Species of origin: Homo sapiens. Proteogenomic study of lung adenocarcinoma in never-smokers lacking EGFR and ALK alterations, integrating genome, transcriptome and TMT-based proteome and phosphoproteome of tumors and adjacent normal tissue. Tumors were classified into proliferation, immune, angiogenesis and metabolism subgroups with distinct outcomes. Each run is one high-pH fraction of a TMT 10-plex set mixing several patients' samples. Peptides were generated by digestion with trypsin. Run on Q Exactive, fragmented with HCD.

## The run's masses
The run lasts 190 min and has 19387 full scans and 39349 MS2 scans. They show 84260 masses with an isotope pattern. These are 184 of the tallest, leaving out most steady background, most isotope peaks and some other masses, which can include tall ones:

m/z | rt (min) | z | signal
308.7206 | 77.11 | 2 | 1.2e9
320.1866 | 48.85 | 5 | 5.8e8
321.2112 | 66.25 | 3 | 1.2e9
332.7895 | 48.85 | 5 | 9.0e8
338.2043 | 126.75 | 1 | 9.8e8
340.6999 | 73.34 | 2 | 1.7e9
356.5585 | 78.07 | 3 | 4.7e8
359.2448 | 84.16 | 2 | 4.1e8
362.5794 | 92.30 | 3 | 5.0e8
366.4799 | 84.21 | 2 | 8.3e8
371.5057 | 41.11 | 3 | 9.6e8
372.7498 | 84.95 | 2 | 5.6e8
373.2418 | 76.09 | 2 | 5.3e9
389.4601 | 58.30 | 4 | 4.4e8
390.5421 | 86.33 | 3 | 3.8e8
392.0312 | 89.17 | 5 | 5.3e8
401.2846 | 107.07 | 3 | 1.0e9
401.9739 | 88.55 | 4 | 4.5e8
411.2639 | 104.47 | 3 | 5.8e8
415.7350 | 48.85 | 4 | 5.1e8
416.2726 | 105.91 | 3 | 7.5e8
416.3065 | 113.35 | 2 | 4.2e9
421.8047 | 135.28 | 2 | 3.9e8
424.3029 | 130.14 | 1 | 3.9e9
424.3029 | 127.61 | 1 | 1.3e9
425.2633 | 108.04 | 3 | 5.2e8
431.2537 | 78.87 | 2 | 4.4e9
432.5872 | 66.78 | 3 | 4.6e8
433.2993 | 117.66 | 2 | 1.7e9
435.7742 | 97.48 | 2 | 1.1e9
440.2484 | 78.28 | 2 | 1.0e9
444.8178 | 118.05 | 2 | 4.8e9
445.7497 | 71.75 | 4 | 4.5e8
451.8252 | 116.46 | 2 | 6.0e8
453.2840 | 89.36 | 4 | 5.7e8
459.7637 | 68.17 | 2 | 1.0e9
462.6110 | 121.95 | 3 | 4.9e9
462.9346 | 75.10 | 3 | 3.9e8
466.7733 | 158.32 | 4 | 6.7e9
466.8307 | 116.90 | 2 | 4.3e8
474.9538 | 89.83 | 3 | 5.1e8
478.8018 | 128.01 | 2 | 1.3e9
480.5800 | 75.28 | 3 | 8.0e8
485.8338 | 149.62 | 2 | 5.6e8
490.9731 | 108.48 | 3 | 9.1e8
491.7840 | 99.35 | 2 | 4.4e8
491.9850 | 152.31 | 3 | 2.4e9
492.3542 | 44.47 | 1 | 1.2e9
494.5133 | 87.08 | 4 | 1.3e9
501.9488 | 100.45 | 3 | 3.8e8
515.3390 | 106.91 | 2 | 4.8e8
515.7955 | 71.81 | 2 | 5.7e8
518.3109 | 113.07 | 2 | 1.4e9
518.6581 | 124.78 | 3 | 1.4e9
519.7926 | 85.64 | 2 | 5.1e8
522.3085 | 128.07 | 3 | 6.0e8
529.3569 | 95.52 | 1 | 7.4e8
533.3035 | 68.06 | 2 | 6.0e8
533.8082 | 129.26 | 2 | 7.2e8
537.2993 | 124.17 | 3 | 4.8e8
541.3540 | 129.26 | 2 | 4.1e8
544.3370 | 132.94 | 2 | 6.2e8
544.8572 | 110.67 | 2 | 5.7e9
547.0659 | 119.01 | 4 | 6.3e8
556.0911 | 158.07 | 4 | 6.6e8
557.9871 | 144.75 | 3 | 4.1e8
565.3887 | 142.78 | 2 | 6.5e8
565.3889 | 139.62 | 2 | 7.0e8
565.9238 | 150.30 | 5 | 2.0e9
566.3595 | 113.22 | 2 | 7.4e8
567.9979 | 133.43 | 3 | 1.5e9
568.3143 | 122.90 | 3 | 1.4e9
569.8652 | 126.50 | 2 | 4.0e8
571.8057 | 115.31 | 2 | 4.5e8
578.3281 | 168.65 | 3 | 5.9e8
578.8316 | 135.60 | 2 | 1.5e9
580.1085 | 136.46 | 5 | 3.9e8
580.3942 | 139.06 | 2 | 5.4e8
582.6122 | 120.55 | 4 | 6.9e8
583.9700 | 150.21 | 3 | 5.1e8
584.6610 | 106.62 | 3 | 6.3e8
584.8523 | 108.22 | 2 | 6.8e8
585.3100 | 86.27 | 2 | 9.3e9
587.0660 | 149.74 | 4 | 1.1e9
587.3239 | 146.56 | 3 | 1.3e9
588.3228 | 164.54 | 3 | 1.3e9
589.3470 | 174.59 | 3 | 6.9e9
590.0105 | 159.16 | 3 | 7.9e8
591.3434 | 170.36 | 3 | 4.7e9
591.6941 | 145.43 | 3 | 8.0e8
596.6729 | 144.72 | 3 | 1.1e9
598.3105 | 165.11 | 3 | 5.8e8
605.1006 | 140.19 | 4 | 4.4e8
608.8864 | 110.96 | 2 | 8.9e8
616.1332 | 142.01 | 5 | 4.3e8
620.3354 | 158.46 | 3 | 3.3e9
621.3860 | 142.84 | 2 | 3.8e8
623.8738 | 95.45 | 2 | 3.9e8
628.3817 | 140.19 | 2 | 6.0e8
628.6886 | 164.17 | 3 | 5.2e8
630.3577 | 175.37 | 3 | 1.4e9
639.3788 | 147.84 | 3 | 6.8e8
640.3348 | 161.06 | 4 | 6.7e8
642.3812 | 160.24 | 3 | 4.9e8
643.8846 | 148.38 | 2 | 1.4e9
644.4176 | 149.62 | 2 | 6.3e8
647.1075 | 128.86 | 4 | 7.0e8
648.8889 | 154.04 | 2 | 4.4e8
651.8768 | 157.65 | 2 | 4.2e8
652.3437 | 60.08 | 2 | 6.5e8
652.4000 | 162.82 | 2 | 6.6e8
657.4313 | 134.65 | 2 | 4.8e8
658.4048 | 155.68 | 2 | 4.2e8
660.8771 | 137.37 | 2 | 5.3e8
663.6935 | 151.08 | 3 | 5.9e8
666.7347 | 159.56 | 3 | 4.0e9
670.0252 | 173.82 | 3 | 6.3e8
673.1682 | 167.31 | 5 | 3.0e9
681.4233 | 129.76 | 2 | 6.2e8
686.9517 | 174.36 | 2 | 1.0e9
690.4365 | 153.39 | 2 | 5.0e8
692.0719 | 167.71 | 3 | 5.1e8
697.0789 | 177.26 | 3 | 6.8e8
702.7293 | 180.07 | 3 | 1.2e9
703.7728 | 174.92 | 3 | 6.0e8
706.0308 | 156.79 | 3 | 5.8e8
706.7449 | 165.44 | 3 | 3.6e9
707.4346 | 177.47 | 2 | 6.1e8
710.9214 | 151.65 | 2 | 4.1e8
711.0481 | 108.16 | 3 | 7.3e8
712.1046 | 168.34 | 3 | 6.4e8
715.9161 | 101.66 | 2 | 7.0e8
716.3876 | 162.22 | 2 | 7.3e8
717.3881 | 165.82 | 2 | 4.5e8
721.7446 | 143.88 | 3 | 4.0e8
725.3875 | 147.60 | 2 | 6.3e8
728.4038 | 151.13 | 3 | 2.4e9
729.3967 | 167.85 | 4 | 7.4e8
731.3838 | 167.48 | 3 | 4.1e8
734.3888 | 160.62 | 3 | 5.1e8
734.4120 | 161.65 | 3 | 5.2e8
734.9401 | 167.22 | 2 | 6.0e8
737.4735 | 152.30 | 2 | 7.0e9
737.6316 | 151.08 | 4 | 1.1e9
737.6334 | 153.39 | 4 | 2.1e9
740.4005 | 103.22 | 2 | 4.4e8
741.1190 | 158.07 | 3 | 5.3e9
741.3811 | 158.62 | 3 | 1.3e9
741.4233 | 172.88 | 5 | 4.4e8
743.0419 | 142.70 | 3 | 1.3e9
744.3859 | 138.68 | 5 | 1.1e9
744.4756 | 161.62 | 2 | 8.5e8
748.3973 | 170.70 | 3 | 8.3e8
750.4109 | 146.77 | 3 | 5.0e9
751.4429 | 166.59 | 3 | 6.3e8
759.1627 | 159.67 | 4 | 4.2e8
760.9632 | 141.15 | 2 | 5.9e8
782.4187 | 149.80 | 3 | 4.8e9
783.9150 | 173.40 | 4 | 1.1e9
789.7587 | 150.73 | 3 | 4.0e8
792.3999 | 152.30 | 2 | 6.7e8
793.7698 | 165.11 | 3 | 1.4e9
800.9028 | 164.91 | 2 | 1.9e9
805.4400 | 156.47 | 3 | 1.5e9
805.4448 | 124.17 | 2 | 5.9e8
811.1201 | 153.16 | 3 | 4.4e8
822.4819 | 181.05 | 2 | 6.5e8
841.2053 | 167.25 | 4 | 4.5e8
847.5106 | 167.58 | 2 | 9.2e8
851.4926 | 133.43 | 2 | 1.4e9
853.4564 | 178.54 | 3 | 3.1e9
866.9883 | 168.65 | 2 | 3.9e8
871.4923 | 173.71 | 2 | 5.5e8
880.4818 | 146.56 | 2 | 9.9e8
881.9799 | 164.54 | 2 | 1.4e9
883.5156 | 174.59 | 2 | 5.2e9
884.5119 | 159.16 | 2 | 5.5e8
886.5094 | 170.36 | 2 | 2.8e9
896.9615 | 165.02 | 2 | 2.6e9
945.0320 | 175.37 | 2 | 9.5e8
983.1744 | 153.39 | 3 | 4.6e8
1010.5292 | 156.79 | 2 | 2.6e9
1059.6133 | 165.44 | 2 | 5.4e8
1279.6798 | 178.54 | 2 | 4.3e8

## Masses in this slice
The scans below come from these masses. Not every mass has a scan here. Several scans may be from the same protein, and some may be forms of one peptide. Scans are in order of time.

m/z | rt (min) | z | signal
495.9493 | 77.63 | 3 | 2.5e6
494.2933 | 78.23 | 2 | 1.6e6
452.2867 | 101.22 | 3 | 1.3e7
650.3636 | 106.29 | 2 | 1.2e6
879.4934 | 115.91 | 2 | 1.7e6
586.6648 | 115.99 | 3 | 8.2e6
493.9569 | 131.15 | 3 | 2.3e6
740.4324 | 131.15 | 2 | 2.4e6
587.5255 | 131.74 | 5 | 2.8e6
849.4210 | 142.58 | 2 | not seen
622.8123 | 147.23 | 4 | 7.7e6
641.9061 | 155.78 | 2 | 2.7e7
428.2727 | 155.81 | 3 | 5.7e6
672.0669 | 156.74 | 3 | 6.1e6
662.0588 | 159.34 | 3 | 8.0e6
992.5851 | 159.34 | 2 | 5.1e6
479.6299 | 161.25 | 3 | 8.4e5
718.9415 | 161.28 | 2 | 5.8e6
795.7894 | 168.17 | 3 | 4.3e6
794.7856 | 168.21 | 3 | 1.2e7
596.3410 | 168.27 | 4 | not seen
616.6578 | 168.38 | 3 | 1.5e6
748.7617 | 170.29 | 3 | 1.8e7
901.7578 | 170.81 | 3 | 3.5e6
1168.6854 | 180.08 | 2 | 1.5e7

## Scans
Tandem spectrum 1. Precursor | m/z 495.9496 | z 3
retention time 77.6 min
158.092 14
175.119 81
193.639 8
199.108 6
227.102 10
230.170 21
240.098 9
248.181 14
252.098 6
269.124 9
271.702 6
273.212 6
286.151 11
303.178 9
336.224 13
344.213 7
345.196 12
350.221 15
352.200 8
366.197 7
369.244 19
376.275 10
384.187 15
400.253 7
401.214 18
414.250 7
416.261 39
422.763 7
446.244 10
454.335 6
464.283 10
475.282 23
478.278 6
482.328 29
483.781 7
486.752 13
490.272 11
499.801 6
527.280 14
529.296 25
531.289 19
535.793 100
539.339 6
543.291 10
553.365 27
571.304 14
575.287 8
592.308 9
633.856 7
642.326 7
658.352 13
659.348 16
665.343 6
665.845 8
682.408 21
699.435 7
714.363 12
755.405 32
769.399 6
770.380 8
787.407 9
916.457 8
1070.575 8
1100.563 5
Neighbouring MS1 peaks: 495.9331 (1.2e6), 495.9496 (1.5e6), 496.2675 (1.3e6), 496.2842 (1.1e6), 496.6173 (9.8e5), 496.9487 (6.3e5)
Potential peptides: {"(+229.16)-RLAEQQDLQR": "confident, 99%"}
Assignments: {"b7^2+": 535.793, "y1": 175.119, "y3": 416.261, "b2-NH3": 482.328, "b3-NH3": 553.365, "intact tag": 230.170, "b4-NH3": 682.408, "y4": 531.289, "y5": 659.348, "b4^2+": 350.221, "b7-NH3^2+": 527.280, "y1-NH3": 158.092, "y2-NH3": 286.151, "parent-NH3^3+": 490.272, "y2": 303.178, "y6": 787.407, "b1^2+": 193.639, "y6-NH3": 770.380, "b7": 1070.575, "b4": 699.435, "y5-NH3": 642.326, "b5^2+": 414.250, "b6^2+": 478.278, "y6-H2O": 769.399, "y9": 1100.563}

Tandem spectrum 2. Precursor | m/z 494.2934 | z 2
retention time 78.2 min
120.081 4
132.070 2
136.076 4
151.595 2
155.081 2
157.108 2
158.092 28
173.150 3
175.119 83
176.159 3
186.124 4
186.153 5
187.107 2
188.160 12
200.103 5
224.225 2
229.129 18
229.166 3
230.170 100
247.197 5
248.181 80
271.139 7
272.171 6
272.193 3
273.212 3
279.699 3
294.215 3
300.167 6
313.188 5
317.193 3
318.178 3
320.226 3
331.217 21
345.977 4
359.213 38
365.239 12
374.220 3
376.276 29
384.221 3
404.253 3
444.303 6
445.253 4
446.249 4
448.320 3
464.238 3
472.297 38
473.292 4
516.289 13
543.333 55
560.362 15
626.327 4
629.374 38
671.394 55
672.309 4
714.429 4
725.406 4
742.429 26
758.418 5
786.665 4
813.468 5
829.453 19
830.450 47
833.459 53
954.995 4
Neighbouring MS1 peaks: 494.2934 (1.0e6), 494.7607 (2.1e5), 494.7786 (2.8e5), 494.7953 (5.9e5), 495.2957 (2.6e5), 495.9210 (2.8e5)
Potential peptides: {"(+229.16)-ELAQAAR": "confident, 99%"}
Assignments: {"intact tag": 230.170, "y1": 175.119, "b3": 543.333, "b4": 671.394, "b2": 472.297, "y6": 629.374, "b1": 359.213, "y1-NH3": 158.092, "b5": 742.429, "a1": 331.217, "y2-NH3": 229.129, "y5": 516.289, "int(AQA)": 271.139, "a2": 444.303, "y3-NH3": 300.167, "int(AQ)": 200.103, "b6": 813.468, "int(LAQ)": 313.188, "y4": 445.253, "b5-NH3": 725.406, "int(LAQA)": 384.221, "y3": 317.193, "y1-H2O": 157.108}

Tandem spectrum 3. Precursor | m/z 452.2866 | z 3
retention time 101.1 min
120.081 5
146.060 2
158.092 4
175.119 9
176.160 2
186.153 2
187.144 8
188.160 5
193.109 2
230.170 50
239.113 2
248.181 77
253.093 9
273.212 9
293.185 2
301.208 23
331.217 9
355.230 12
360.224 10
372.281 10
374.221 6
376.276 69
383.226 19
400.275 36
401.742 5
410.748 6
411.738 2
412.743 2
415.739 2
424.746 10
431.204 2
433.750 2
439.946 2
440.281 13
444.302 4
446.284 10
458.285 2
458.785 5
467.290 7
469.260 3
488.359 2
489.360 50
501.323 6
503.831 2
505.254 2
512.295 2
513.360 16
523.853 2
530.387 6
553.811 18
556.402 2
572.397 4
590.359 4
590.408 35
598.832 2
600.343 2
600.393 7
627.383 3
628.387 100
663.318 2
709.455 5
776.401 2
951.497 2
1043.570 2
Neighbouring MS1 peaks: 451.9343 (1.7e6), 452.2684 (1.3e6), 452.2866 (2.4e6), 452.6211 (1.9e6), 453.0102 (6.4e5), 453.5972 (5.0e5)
Potential peptides: {"(+229.16)-AVIDHTIK(+229.16)": "confident, 99%"}
Assignments: {"b4": 628.387, "y1": 376.276, "intact tag": 230.170, "y2": 489.360, "b2": 400.275, "y3": 590.408, "b1": 301.208, "b5^2+": 383.226, "b3": 513.360, "y4-H2O^2+": 355.230, "b6-H2O^2+": 424.746, "a2": 372.281, "parent-H2O^3+": 446.284, "int(DH)": 253.093, "a1": 273.212, "a4": 600.393, "b5-H2O^2+": 374.221, "y4-H2O": 709.455, "y3-H2O": 572.397, "y5-H2O^2+": 412.743, "b6^2+": 433.750, "int(HT)": 239.113}

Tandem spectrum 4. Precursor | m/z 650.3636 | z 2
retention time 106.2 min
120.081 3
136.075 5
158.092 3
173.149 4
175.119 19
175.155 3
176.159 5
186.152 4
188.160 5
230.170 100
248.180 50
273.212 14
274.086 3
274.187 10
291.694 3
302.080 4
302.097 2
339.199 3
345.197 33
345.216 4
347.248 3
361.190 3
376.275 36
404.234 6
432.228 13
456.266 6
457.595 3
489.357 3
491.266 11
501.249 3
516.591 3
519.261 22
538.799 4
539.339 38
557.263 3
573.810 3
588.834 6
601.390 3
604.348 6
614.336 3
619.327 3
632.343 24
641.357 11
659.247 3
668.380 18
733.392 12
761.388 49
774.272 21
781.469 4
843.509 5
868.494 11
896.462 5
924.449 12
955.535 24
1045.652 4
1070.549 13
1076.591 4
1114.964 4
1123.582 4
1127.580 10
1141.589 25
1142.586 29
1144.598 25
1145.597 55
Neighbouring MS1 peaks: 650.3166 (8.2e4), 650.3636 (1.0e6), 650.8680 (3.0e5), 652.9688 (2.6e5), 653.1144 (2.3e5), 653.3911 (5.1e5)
Potential peptides: {"(+229.16)-DSSLEYK(+229.16)": "confident, 99%"}
Assignments: {"intact tag": 230.170, "b5": 761.388, "y2": 539.339, "y1": 376.275, "b1": 345.197, "y6": 955.535, "b4": 632.343, "b3": 519.261, "y3": 668.380, "b2": 432.228, "b6": 924.449, "a5": 733.392, "parent-H2O^2+": 641.357, "a3": 491.266, "y5": 868.494, "a4": 604.348, "a2": 404.234, "immonium Y": 136.075, "y4": 781.469, "b3-H2O": 501.249, "b4-H2O": 614.336}

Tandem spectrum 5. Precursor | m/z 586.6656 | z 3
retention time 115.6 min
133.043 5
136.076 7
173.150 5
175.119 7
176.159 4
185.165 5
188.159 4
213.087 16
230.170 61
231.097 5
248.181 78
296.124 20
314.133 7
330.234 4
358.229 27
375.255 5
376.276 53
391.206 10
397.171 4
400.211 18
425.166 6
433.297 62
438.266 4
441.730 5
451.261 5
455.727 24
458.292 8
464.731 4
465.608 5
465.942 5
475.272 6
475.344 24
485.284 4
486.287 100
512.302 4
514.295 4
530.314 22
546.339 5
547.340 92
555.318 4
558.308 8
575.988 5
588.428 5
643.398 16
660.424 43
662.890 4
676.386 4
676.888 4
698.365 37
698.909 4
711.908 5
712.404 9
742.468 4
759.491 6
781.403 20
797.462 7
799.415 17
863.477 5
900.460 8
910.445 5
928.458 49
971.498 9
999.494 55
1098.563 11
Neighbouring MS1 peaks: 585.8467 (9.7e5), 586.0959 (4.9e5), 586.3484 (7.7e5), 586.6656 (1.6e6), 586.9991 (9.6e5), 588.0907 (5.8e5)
Potential peptides: {"(+229.16)-QQPDTEAVLNGK(+229.16)": "confident, 99%"}
Assignments: {"b2": 486.287, "y3": 547.340, "y2": 433.297, "intact tag": 230.170, "b7": 999.494, "y1": 376.276, "b6": 928.458, "y4": 660.424, "b4": 698.365, "b1": 358.229, "y3-NH3": 530.314, "b5-H2O": 781.403, "int(PDT-H2O)": 296.124, "b5": 799.415, "int(PD)": 213.087, "y4-NH3": 643.398, "b8": 1098.563, "a7": 971.498, "a6": 900.460, "a2": 458.292, "int(PDT)": 314.133, "y5": 759.491, "int(TE)": 231.097, "b6-H2O": 910.445, "y5-NH3": 742.468, "a1": 330.234}

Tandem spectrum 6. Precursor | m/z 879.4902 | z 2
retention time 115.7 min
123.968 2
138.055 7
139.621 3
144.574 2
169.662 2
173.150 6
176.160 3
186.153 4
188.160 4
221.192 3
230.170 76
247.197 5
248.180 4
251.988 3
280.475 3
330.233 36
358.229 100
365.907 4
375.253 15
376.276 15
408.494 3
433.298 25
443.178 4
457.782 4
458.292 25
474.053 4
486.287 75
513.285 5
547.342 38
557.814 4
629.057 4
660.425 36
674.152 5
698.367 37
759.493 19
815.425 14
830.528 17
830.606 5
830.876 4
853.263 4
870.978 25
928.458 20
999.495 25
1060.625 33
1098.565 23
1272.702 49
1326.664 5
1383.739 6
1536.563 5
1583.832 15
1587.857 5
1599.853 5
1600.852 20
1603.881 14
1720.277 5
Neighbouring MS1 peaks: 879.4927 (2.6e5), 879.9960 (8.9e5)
The same neutral mass as scan 5, in a different charge state and at about the same time. Shared peaks include that scan's b6, b7, b8, y1, y2, y3, y4 and y5.
Potential peptides: {"(+229.16)-QQPDTEAVLNGK(+229.16)": "confident, 99%"}
Assignments: {"b1": 358.229, "intact tag": 230.170, "b2": 486.287, "y10": 1272.702, "y3": 547.342, "b4": 698.367, "y4": 660.425, "a1": 330.233, "y8": 1060.625, "y2": 433.298, "a2": 458.292, "b7": 999.495, "parent-NH3^2+": 870.978, "b8": 1098.565, "b6": 928.458, "y5": 759.493, "y6": 830.528, "y1": 376.276, "y11-NH3": 1383.739, "int(PDTE)": 443.178}

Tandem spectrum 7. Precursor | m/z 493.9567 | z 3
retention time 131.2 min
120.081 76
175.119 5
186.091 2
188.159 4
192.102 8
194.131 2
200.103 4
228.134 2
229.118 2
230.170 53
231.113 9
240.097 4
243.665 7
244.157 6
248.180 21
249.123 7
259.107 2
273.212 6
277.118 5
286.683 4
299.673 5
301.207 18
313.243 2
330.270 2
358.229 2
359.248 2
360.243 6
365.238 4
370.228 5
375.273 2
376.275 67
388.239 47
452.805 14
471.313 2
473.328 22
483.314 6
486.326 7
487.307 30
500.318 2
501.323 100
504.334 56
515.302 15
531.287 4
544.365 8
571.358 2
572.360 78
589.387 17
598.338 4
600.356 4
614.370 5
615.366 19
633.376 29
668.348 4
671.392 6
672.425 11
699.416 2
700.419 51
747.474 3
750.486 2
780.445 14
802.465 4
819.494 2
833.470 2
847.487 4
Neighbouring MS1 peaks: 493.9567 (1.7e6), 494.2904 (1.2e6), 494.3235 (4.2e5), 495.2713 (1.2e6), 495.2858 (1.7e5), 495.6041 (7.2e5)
Potential peptides: {"(+229.16)-ASLAQFEQK(+229.16)": "confident, 99%"}
Assignments: {"b3": 501.323, "b4": 572.360, "immonium F": 120.081, "y1": 376.275, "y2": 504.334, "intact tag": 230.170, "b5": 700.419, "b2": 388.239, "y2-NH3": 487.307, "y3": 633.376, "a3": 473.328, "y3-H2O": 615.366, "b1": 301.207, "y4": 780.445, "a5": 672.425, "a4": 544.365, "int(FE-CO)": 249.123, "y2-H2O": 486.326, "b3-H2O": 483.314, "a2": 360.243, "y2-NH3^2+": 244.157, "a1": 273.212, "int(FE)": 277.118, "b2-H2O": 370.228, "int(AQ)": 200.103, "b6": 847.487, "int(FE-H2O)": 259.107, "y1-NH3": 359.248, "a6": 819.494}

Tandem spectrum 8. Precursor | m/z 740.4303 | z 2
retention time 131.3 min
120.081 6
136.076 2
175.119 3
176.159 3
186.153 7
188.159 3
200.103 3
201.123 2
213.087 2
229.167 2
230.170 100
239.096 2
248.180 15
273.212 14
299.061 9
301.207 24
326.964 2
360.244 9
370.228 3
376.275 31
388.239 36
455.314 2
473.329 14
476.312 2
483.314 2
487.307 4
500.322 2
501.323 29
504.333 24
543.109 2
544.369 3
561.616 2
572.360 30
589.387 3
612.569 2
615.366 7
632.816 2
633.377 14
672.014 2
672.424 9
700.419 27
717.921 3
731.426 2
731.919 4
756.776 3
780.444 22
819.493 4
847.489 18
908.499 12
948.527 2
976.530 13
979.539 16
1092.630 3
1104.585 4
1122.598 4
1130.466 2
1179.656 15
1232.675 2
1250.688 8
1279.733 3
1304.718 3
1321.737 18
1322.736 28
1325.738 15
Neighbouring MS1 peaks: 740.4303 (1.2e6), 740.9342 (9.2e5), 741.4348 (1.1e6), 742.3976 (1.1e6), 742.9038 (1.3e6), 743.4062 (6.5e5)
Same neutral mass as scan 7, at another charge and at about the same time. Recurring here: that scan's b3, b4, b5, b6, y1, y2, y3 and y4.
Potential peptides: {"(+229.16)-ASLAQFEQK(+229.16)": "confident, 99%"}
Assignments: {"intact tag": 230.170, "b2": 388.239, "y1": 376.275, "b4": 572.360, "b3": 501.323, "b5": 700.419, "y2": 504.333, "b1": 301.207, "y4": 780.444, "b6": 847.489, "y6": 979.539, "y8": 1179.656, "y3": 633.377, "a1": 273.212, "a3": 473.329, "b7": 976.530, "y5": 908.499, "a2": 360.244, "a5": 672.424, "y3-H2O": 615.366, "immonium F": 120.081, "a6": 819.493, "y2-NH3": 487.307, "b8": 1104.585, "parent-NH3^2+": 731.919, "a4": 544.369, "int(AQ)": 200.103, "b2-H2O": 370.228, "y7": 1092.630, "parent-H2O^2+": 731.426, "b3-H2O": 483.314, "int(SL)": 201.123}

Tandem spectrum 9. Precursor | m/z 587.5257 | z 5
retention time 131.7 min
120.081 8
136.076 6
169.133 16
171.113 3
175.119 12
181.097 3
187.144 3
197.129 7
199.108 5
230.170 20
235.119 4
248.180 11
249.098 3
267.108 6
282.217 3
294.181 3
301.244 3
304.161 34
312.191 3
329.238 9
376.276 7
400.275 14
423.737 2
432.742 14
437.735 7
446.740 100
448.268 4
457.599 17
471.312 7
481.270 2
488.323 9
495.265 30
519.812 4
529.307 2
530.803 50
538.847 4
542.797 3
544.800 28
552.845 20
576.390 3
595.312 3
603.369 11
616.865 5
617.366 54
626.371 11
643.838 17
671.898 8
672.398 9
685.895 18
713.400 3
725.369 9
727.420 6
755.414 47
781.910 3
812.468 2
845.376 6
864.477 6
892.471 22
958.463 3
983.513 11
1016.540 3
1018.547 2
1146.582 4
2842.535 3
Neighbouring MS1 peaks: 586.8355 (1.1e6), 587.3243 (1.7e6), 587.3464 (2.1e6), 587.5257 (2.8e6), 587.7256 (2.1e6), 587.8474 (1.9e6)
Potential peptides: {"(+229.16)-VAAFK(+229.16)EEHIYPTIIGTERDER picked at isotope +1": "confident, 99%"}
Assignments: {"b7^2+": 617.366, "y2": 304.161, "b6^2+": 552.845, "intact tag": 230.170, "b8^2+": 685.895, "y11^2+": 643.838, "b8^3+": 457.599, "b2": 400.275, "y1": 175.119, "y12^2+": 725.369, "b5^2+": 488.323, "b1": 329.238, "immonium F": 120.081, "b3": 471.312, "y7-NH3": 845.376, "immonium Y": 136.076, "a1": 301.244, "y8-NH3": 958.463, "y10^2+": 595.312, "int(PTI-H2O)": 294.181, "int(PTI)": 312.191, "y13^2+": 781.910}

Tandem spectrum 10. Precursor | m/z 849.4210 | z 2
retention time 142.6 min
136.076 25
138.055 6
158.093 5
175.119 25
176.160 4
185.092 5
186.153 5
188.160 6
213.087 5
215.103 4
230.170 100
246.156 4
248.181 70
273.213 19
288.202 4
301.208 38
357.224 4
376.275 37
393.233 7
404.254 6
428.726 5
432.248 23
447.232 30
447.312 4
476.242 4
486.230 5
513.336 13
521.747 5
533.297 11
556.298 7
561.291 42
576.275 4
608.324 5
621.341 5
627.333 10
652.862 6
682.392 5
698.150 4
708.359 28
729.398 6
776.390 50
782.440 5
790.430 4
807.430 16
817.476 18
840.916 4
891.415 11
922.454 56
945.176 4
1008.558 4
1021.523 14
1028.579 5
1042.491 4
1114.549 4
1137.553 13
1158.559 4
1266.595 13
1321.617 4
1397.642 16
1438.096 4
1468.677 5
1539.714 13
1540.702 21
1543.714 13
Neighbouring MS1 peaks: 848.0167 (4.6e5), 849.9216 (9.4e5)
Potential peptides: {"(+229.16)-AMEFVDVTESNAR": "confident, 99%"}
Assignments: {"intact tag": 230.170, "b6": 922.454, "y7": 776.390, "b3": 561.291, "b1": 301.208, "y4": 447.232, "b4": 708.359, "y1": 175.119, "b2": 432.248, "a1": 273.213, "b5": 807.430, "y12": 1397.642, "b7": 1021.523, "y11": 1266.595, "y10": 1137.553, "a3": 533.297, "y8": 891.415, "a2": 404.254, "y1-NH3": 158.093, "y2": 246.156, "y5": 576.275, "parent-NH3^2+": 840.916, "int(VD)": 215.103}

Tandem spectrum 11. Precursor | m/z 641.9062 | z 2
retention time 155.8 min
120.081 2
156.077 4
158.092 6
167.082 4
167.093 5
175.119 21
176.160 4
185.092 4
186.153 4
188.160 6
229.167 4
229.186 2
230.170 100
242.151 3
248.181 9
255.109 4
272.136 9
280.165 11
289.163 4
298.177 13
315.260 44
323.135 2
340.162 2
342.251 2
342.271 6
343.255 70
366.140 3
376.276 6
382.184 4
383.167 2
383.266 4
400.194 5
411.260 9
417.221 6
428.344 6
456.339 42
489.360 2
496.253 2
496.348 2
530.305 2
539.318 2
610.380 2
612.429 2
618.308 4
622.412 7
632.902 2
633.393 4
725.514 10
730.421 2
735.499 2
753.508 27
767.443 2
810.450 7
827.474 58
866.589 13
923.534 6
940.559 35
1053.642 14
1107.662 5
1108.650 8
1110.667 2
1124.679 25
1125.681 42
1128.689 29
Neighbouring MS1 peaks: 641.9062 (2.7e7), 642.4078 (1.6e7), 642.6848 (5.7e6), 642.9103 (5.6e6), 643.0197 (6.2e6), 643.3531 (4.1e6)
Potential peptides: {"(+229.16)-ILPSLLQNR": "confident, 99%"}
Assignments: {"intact tag": 230.170, "b1": 343.255, "y7": 827.474, "a1": 315.260, "b2": 456.339, "y8": 940.559, "b5": 753.508, "y1": 175.119, "int(LPS)": 298.177, "b6": 866.589, "int(LPS-H2O)": 280.165, "a5": 725.514, "int(LPSL)": 411.260, "y2-NH3": 272.136, "b4-H2O": 622.412, "y7-NH3": 810.450, "y1-NH3": 158.092, "a2": 428.344, "y8-NH3": 923.534, "y3": 417.221, "y3-NH3": 400.194, "int(PS)": 185.092, "y2": 289.163, "int(PS-H2O)": 167.082, "parent-NH3^2+": 633.393, "int(LQ)": 242.151, "y4": 530.305, "b5-H2O": 735.499, "y6": 730.421, "parent-H2O^2+": 632.902, "int(PSLLQ)": 539.318}

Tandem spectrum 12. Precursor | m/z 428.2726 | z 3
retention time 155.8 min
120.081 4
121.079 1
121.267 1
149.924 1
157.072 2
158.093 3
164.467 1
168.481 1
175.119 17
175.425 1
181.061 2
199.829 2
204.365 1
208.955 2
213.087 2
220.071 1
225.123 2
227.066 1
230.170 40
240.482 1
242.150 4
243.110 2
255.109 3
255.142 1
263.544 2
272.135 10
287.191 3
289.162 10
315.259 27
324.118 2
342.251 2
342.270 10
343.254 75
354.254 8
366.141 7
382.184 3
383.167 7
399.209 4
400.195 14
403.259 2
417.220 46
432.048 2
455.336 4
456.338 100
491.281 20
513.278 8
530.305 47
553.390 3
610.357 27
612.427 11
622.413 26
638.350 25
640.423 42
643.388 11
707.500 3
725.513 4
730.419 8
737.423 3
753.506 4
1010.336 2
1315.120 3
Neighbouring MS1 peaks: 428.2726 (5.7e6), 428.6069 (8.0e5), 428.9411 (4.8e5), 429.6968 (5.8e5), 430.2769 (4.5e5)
Same neutral mass as scan 11, in a different charge state and at about the same time. Recurring here: that scan's b1, b2, b5, y1, y2, y3, y4 and y6.
Potential peptides: {"(+229.16)-ILPSLLQNR": "confident, 99%"}
Assignments: {"b2": 456.338, "b1": 343.254, "y4": 530.305, "y3": 417.220, "b4": 640.423, "intact tag": 230.170, "a1": 315.259, "b4-H2O": 622.413, "y1": 175.119, "y3-NH3": 400.195, "y5": 643.388, "a4": 612.427, "y2": 289.162, "y2-NH3": 272.135, "y4-NH3": 513.278, "y6": 730.419, "y3-H2O": 399.209, "b5": 753.506, "a5": 725.513, "int(LQ)": 242.150, "b3": 553.390, "y1-NH3": 158.093, "int(QN)": 243.110}

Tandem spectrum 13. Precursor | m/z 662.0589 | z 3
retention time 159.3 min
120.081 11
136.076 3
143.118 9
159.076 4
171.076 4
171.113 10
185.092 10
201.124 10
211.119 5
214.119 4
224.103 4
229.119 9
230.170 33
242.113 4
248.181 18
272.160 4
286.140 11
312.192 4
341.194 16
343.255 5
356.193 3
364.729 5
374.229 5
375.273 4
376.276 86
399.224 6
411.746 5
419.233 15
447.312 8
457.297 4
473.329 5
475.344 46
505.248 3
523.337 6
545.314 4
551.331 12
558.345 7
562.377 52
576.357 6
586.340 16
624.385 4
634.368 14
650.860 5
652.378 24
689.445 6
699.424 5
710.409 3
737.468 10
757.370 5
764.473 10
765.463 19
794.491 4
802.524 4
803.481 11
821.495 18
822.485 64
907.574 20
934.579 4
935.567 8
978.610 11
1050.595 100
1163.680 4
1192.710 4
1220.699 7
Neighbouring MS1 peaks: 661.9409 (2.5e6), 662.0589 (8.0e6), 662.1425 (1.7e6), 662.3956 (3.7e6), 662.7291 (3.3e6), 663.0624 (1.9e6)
Potential peptides: {"(+42.01)-AARPITLGIDLGTTSVK(+229.16)": "confident, 99%"}
Assignments: {"b10": 1050.595, "y1": 376.276, "b8": 822.485, "y3": 562.377, "y2": 475.344, "intact tag": 230.170, "b6": 652.378, "a9": 907.574, "b7": 765.463, "y6": 821.495, "b3": 341.194, "b6-H2O": 634.368, "b5": 551.331, "int(GID)": 286.140, "y6-H2O": 803.481, "b2": 185.092, "a7": 737.468, "int(ID-CO)": 201.124, "int(LG)": 171.113, "y5": 764.473, "int(ID)": 229.119, "int(LG-CO)": 143.118, "b9": 935.567, "b12": 1220.699, "int(LGID)": 399.224, "a5": 523.337, "b7-H2O^2+": 374.229, "b8^2+": 411.746, "a6": 624.385, "a8": 794.491, "y7": 934.579, "int(PIT)": 312.192, "b11": 1163.680, "int(TLG)": 272.160, "int(GT)": 159.076, "a12": 1192.710}

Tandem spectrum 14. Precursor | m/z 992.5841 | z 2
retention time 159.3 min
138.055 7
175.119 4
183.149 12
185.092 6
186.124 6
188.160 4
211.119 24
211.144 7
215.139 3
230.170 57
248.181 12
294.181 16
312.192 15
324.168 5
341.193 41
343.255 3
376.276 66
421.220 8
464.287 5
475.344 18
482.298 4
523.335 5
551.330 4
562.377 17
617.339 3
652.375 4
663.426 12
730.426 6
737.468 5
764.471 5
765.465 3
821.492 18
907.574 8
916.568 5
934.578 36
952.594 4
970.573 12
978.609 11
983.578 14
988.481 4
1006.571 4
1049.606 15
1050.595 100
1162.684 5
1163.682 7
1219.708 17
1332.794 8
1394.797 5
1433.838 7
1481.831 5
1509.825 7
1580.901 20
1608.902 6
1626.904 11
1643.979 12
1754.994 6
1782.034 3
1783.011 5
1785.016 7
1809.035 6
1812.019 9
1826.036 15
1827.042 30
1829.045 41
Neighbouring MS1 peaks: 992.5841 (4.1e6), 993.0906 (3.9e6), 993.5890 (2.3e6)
Same neutral mass as scan 13, at another charge and at about the same time. The peaks in common include that scan's b10, b11, y1, y2, y3, y5, y6 and y7.
Potential peptides: {"(+42.01)-AARPITLGIDLGTTSVK(+229.16)": "confident, 99%"}
Assignments: {"b10": 1050.595, "y1": 376.276, "intact tag": 230.170, "b3": 341.193, "y7": 934.578, "a16": 1580.901, "y6": 821.492, "y2": 475.344, "y10": 1219.708, "y3": 562.377, "int(PIT-H2O)": 294.181, "int(PIT)": 312.192, "y8": 1049.606, "parent-H2O^2+": 983.578, "int(PI-CO)": 183.149, "y4": 663.426, "y14": 1643.979, "b4-NH3": 421.220, "y11": 1332.794, "y12": 1433.838, "int(PI)": 211.144, "b15": 1509.825, "b11": 1163.682, "b2": 185.092, "b16": 1608.902, "a15": 1481.831, "b3-NH3": 324.168, "a5": 523.335, "a7": 737.468, "y9": 1162.684, "y7-H2O": 916.568, "y5": 764.471, "int(PITLG)": 482.298, "b6": 652.375, "b5": 551.330, "b7": 765.465, "int(IT)": 215.139}

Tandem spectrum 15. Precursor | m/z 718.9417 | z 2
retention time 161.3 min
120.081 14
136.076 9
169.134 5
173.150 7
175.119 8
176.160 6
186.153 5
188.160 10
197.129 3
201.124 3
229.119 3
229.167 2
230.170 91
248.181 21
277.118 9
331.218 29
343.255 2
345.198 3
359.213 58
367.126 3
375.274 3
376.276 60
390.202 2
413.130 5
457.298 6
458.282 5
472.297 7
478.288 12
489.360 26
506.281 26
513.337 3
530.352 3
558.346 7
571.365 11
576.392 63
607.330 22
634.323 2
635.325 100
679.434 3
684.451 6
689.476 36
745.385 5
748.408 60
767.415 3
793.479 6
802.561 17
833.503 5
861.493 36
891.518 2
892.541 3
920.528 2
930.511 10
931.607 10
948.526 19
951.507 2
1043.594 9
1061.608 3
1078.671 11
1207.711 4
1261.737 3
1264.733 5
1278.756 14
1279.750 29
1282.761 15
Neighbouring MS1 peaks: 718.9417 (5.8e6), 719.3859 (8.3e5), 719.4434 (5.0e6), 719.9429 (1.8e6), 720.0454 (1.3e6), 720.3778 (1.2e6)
Potential peptides: {"(+229.16)-EFEIISLK(+229.16)": "confident, 99%"}
Assignments: {"b3": 635.325, "intact tag": 230.170, "y3": 576.392, "b4": 748.408, "y1": 376.276, "b1": 359.213, "b5": 861.493, "y4": 689.476, "a1": 331.218, "y2": 489.360, "b2": 506.281, "a3": 607.330, "b6": 948.526, "y5": 802.561, "immonium F": 120.081, "a2": 478.288, "y7": 1078.671, "y6": 931.607, "b6-H2O": 930.511, "int(FE)": 277.118, "b7-H2O": 1043.594, "y6-H2O^2+": 457.298, "a5": 833.503, "int(IS)": 201.124, "b7": 1061.608, "int(FEI)": 390.202, "a6": 920.528}

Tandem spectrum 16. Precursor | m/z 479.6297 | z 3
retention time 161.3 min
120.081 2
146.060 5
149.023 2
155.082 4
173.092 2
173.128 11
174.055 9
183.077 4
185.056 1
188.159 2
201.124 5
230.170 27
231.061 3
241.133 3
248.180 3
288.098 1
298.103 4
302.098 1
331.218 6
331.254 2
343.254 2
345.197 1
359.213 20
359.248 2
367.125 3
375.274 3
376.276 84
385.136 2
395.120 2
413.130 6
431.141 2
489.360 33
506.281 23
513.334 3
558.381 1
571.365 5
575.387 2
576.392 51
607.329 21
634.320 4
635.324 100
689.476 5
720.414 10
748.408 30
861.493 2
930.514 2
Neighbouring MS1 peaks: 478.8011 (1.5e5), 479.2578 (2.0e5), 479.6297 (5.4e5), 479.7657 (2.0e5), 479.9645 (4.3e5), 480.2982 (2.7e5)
The same neutral mass as scan 15, at another charge and at about the same time. The peaks in common include scan 15's b2, b3, b4, b5, y1, y2, y3 and y4.
Potential peptides: {"(+229.16)-EFEIISLK(+229.16)": "confident, 99%"}
Assignments: {"b3": 635.324, "y1": 376.276, "y3": 576.392, "y2": 489.360, "b4": 748.408, "intact tag": 230.170, "b2": 506.281, "a3": 607.329, "b1": 359.213, "int(IS-CO)": 173.128, "a4": 720.414, "a1": 331.218, "y4": 689.476, "int(IS)": 201.124, "b6-H2O": 930.514, "b5": 861.493, "immonium F": 120.081, "y1-NH3": 359.248, "y3-H2O": 558.381}

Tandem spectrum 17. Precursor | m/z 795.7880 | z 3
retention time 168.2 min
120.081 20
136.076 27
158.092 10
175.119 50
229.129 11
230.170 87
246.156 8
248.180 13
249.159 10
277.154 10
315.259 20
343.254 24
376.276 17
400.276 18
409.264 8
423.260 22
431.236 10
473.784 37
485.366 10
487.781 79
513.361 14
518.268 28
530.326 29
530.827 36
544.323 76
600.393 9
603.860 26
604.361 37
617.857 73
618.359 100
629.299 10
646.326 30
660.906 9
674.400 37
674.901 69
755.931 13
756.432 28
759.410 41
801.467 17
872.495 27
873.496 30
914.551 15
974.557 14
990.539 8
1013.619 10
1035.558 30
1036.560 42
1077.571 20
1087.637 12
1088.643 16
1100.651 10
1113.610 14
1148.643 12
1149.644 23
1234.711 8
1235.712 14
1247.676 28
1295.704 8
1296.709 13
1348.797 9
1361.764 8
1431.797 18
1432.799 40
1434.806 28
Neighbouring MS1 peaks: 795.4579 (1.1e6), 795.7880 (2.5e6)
Potential peptides: {"(+229.16)-K(+229.16)EEELFLYLLQSGQAR picked at isotope +3": "confident, 99%"}
Assignments: {"b6^2+ iso1": 618.359, "intact tag": 230.170, "b4^2+": 487.781, "b5^2+": 544.323, "b6^2+": 617.857, "b7^2+ iso1": 674.901, "y1": 175.119, "y9 iso1": 1036.560, "y7": 759.410, "b7^2+": 674.400, "y8 iso1": 873.496, "y9": 1035.558, "y6": 646.326, "y5": 518.268, "b8^2+ iso1": 756.432, "immonium Y": 136.076, "y8": 872.495, "y10 iso1": 1149.644, "b3^2+": 423.260, "immonium F": 120.081, "b5 iso1": 1088.643, "b6 iso1": 1235.712, "b4": 974.557, "b8^2+": 755.931, "y11 iso1": 1296.709, "y10": 1148.643, "b5": 1087.637, "y2-NH3": 229.129, "int(LY-CO)": 249.159, "int(LY)": 277.154, "y4": 431.236, "y1-NH3": 158.092, "y6-NH3": 629.299, "y2": 246.156, "y11": 1295.704, "b6": 1234.711}

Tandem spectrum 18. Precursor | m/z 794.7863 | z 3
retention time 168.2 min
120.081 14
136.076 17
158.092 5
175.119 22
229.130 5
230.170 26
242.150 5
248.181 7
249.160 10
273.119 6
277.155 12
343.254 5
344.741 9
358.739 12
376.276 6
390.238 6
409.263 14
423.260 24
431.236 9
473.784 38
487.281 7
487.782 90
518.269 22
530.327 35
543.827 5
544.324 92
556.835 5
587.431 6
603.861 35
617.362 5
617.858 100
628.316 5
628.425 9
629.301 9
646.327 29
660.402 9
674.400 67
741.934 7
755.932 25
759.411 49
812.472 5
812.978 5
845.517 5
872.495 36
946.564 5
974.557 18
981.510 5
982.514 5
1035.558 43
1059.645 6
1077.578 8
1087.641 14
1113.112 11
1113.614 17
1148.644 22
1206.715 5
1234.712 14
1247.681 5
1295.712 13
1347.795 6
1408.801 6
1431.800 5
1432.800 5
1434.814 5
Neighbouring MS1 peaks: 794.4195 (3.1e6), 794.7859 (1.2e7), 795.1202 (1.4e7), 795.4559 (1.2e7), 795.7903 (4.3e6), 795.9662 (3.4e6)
Potential peptides: {"(+229.16)-K(+229.16)EEELFLYLLQSGQAR": "confident, 99%"}
Assignments: {"b6^2+": 617.858, "b5^2+": 544.324, "b4^2+": 487.782, "b7^2+": 674.400, "y7": 759.411, "y9": 1035.558, "y8": 872.495, "y6": 646.327, "intact tag": 230.170, "b8^2+": 755.932, "b3^2+": 423.260, "y5": 518.269, "y10": 1148.644, "y1": 175.119, "b4": 974.557, "immonium Y": 136.076, "b5": 1087.641, "immonium F": 120.081, "b6": 1234.712, "y11": 1295.712, "int(LY)": 277.155, "b2^2+": 358.739, "int(LY-CO)": 249.160, "y6-NH3": 629.301, "y4": 431.236, "b7": 1347.795, "y12": 1408.801, "int(LYL)": 390.238, "a5": 1059.645, "b1": 587.431, "int(QSG)": 273.119, "a6": 1206.715, "int(LQ)": 242.150, "y1-NH3": 158.092, "a4": 946.564, "b9^2+ iso1": 812.978, "y6-H2O": 628.316, "b3": 845.517, "y2-NH3": 229.130, "b9^2+": 812.472}

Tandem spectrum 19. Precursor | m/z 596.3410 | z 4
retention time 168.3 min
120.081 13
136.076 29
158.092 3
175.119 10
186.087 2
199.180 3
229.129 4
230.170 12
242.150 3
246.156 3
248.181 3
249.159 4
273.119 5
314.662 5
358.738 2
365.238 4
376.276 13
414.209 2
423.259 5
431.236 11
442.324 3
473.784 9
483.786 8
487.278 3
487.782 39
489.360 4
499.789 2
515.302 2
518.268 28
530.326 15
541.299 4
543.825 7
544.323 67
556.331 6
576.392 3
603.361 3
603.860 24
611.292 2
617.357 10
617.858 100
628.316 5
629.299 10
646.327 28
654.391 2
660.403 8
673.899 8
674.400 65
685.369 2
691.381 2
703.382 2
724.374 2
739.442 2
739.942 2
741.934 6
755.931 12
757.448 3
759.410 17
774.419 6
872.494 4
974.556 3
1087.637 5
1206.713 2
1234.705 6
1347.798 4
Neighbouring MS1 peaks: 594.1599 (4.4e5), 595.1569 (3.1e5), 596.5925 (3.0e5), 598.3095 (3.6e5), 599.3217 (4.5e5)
Same neutral mass as scan 18, in a different charge state and at about the same time. Shared peaks include scan 18's b7^2+, b8^2+, y1, y4, y5, y6, y7 and y8.
Potential peptides: {"(+229.16)-K(+229.16)EEELFLYLLQSGQAR": "confident, 99%"}
Assignments: {"b6^2+": 617.858, "b5^2+": 544.323, "b7^2+": 674.400, "b4^2+": 487.782, "immonium Y": 136.076, "y6": 646.327, "y5": 518.268, "y7": 759.410, "immonium F": 120.081, "intact tag": 230.170, "b8^2+": 755.931, "y4": 431.236, "y1": 175.119, "y6-NH3": 629.299, "b6": 1234.705, "int(QSG)": 273.119, "b3^2+": 423.259, "y6-H2O": 628.316, "b5": 1087.637, "y6-H2O^2+": 314.662, "y8": 872.494, "b7": 1347.798, "y2-NH3": 229.129, "y1-NH3": 158.092, "b4": 974.556, "y2": 246.156, "int(LQ)": 242.150, "y4-NH3": 414.209, "int(GQ)": 186.087, "b2^2+": 358.738, "a6": 1206.713}

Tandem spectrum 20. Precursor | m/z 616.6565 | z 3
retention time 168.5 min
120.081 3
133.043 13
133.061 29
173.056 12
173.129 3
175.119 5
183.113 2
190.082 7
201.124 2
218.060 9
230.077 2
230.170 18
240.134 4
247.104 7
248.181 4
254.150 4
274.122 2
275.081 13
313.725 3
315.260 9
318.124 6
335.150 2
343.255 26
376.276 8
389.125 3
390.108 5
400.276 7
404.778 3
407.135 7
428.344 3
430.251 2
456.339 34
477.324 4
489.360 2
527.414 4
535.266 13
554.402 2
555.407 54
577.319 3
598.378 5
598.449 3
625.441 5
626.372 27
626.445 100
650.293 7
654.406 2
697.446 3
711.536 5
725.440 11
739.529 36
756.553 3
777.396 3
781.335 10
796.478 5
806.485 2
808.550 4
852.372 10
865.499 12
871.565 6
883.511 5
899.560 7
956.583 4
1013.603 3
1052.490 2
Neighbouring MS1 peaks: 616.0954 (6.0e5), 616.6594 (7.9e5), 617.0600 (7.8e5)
Potential peptides: {"(+229.16)-LGPEVASLAMDSLC(+57.02)R": "confident, 99%"}
Assignments: {"b4": 626.372, "b1": 343.255, "intact tag": 230.170, "y4": 535.266, "immonium C(cam)": 133.043, "b7-H2O": 865.499, "b5": 725.440, "y7": 852.372, "y6": 781.335, "a1": 315.260, "b2": 400.276, "y5": 650.293, "y2-NH3": 318.124, "y1": 175.119, "b6": 796.478, "a4": 598.378, "b7": 883.511, "a5": 697.446, "y9": 1052.490, "y2": 335.150}

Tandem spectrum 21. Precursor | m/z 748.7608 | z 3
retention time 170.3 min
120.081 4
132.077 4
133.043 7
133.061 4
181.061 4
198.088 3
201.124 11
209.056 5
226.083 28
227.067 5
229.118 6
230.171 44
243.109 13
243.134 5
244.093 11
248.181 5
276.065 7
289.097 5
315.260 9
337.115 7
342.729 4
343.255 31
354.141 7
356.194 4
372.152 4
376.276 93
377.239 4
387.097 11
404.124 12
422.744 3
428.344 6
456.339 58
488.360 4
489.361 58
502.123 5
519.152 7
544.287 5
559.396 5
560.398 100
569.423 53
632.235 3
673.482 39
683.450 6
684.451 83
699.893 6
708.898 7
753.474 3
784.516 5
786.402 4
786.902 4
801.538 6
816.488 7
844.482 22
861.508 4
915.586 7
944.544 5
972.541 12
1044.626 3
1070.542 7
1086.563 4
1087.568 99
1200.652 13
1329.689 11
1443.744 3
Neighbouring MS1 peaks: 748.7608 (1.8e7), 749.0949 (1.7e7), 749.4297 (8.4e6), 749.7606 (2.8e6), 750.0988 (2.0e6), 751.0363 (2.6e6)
Potential peptides: {"(+229.16)-LLLDC(+57.02)QDIENQLAIK(+229.16)": "confident, 99%"}
Assignments: {"y3": 560.398, "b7": 1087.568, "y1": 376.276, "b4": 684.451, "b2": 456.339, "y2": 489.361, "b3": 569.423, "intact tag": 230.171, "y4": 673.482, "b1": 343.255, "b5": 844.482, "b8": 1200.652, "int(NQ)": 243.109, "b6": 972.541, "int(DC(+57.02)Q)": 404.124, "int(QD)": 244.093, "int(LD-CO)": 201.124, "b9": 1329.689, "a1": 315.260, "immonium C(cam)": 133.043, "y6": 915.586, "int(DC(+57.02)QD)": 519.152, "b7-NH3": 1070.542, "int(ENQ-H2O)": 354.141, "int(DC(+57.02))": 276.065, "a5": 816.488, "int(LD)": 229.118, "y5": 801.538, "a2": 428.344, "y5-NH3": 784.516, "a6": 944.544, "int(IE)": 243.134, "int(C(+57.02)Q)": 289.097, "int(ENQ)": 372.152, "int(NQL)": 356.194, "y7": 1044.626, "b10": 1443.744}

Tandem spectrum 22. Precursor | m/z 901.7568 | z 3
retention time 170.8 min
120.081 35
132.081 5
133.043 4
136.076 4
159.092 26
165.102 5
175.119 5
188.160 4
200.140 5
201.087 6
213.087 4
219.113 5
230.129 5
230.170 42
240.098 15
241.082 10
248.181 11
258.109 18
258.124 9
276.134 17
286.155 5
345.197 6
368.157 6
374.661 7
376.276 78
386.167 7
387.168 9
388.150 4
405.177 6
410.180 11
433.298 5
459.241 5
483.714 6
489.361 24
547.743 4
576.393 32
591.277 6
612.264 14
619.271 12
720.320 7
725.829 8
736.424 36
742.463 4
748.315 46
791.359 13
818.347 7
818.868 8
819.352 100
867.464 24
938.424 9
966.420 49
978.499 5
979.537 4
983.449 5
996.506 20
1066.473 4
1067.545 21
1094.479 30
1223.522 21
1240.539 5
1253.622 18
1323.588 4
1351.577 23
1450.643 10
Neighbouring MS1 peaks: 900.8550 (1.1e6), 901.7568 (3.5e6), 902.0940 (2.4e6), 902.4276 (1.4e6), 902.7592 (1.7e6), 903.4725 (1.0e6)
Potential peptides: {"(+229.16)-DNC(+57.02)EAFQEQVWAEMC(+57.02)SIK(+229.16)": "confident, 99%"}
Assignments: {"b5": 819.352, "y1": 376.276, "b6": 966.420, "b4": 748.315, "intact tag": 230.170, "y4": 736.424, "immonium F": 120.081, "y3": 576.393, "b7": 1094.479, "immonium W": 159.092, "y5": 867.464, "y2": 489.361, "b9": 1351.577, "y7": 1067.545, "b8": 1223.522, "y6": 996.506, "y8": 1253.622, "int(QE)": 258.109, "int(FQ)": 276.134, "int(QE-H2O)": 240.098, "a5": 791.359, "b3": 619.271, "b10": 1450.643, "a6": 938.424, "int(WAE)": 387.168, "int(WA)": 258.124, "int(QEQ)": 386.167, "a4": 720.320, "a3": 591.277, "int(EA)": 201.087, "b1": 345.197, "int(FQE)": 405.177, "int(QEQ-H2O)": 368.157, "int(VW)": 286.155, "b2": 459.241, "int(AF)": 219.113, "int(WA-CO)": 230.129, "immonium C(cam)": 133.043, "a9": 1323.588}

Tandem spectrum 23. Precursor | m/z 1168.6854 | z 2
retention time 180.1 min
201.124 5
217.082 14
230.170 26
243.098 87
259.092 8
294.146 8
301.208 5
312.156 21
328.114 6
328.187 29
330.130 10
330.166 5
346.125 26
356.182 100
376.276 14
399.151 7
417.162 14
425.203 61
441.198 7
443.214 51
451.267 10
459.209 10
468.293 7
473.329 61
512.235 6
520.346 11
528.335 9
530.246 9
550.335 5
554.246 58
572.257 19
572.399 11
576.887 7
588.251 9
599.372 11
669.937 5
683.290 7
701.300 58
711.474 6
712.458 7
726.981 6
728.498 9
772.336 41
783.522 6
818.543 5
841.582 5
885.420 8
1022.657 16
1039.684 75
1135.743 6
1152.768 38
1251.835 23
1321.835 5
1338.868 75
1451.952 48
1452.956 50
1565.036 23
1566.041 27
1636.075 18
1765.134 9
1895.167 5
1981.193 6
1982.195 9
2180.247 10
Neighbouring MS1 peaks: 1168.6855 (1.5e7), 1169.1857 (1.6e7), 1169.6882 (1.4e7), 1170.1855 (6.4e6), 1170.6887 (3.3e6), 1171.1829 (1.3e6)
Potential peptides: {"(+42.01)-AELSEEALLSVLPTIRVPK(+229.16)": "confident, 99%"}
Assignments: {"b3": 356.182, "b2": 243.098, "y10": 1338.868, "y7": 1039.684, "b4-H2O": 425.203, "y2": 473.329, "b5-H2O": 554.246, "b6": 701.300, "b4": 443.214, "y11 iso1": 1452.956, "y11": 1451.952, "b7": 772.336, "y8": 1152.768, "a3": 328.187, "y12 iso1": 1566.041, "intact tag": 230.170, "int(SEE)": 346.125, "y12": 1565.036, "y9": 1251.835, "int(ELS-H2O)": 312.156, "b5": 572.257, "y13": 1636.075, "y7-NH3": 1022.657, "int(SEEA)": 417.162, "y1": 376.276, "int(SE)": 217.082, "y3": 572.399, "int(ELSE)": 459.209, "int(EEA)": 330.130, "y16 iso1": 1982.195, "y4": 728.498, "int(EE)": 259.092, "b8": 885.420, "int(PTIR)": 468.293, "b6-H2O": 683.290, "int(SEE-H2O)": 328.114, "y16": 1981.193, "y4-NH3": 711.474, "y8-NH3": 1135.743, "y13^2+": 818.543, "int(LS)": 201.124, "y10-NH3": 1321.835, "int(ELS)": 330.166, "y10^2+": 669.937, "y5": 841.582}

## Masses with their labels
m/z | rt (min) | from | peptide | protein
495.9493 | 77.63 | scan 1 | (+229.16)-RLAEQQDLQR | SYNE2
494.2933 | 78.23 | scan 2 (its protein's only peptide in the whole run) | (+229.16)-ELAQAAR | UBN1 (rests on one peptide)
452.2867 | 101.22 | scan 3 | (+229.16)-AVIDHTIK(+229.16) | EHHADH
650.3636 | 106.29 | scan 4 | (+229.16)-DSSLEYK(+229.16) | CCT3
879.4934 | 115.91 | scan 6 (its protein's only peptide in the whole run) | (+229.16)-QQPDTEAVLNGK(+229.16) | CLNS1A (rests on one peptide)
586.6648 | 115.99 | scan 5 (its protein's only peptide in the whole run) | (+229.16)-QQPDTEAVLNGK(+229.16) | CLNS1A (rests on one peptide)
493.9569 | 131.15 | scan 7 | (+229.16)-ASLAQFEQK(+229.16) | SYNE2
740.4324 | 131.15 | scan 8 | (+229.16)-ASLAQFEQK(+229.16) | SYNE2
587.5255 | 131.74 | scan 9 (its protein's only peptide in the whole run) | (+229.16)-VAAFK(+229.16)EEHIYPTIIGTERDER picked at isotope +1 | PUS1 (rests on one peptide)
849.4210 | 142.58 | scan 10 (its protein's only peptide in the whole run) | (+229.16)-AMEFVDVTESNAR | GATD1 (rests on one peptide)
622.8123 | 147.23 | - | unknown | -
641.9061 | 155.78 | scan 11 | (+229.16)-ILPSLLQNR | SYNE2
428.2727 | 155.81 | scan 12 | (+229.16)-ILPSLLQNR | SYNE2
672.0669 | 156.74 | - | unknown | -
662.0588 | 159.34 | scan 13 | (+42.01)-AARPITLGIDLGTTSVK(+229.16) | SHPK
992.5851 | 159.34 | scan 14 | (+42.01)-AARPITLGIDLGTTSVK(+229.16) | SHPK
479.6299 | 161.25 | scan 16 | (+229.16)-EFEIISLK(+229.16) | SYNE2
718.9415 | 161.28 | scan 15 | (+229.16)-EFEIISLK(+229.16) | SYNE2
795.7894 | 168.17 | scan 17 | (+229.16)-K(+229.16)EEELFLYLLQSGQAR picked at isotope +3 | EHHADH
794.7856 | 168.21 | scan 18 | (+229.16)-K(+229.16)EEELFLYLLQSGQAR | EHHADH
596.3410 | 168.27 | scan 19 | (+229.16)-K(+229.16)EEELFLYLLQSGQAR | EHHADH
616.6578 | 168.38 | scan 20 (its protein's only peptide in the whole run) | (+229.16)-LGPEVASLAMDSLC(+57.02)R | PPOX (rests on one peptide)
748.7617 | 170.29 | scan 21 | (+229.16)-LLLDC(+57.02)QDIENQLAIK(+229.16) | SYNE2
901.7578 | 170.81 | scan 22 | (+229.16)-DNC(+57.02)EAFQEQVWAEMC(+57.02)SIK(+229.16) | SYNE2
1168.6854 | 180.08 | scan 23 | (+42.01)-AELSEEALLSVLPTIRVPK(+229.16) | USP5

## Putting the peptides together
- Scans 1, 7, 8, 11, 12, 15, 16, 21 and 22: 6 peptides of Nesprin-2 (SYNE2, Q8WXH0). These scans cover residues 1172-1179, 3190-3207, 4800-4808, 5028-5036, 5208-5222 and 6062-6071 of its 6885 residues.
- Scans 3, 17, 18 and 19: 2 peptides of Peroxisomal bifunctional enzyme (EHHADH, Q08426). These scans cover residues 39-46 and 251-266 of its 723 residues.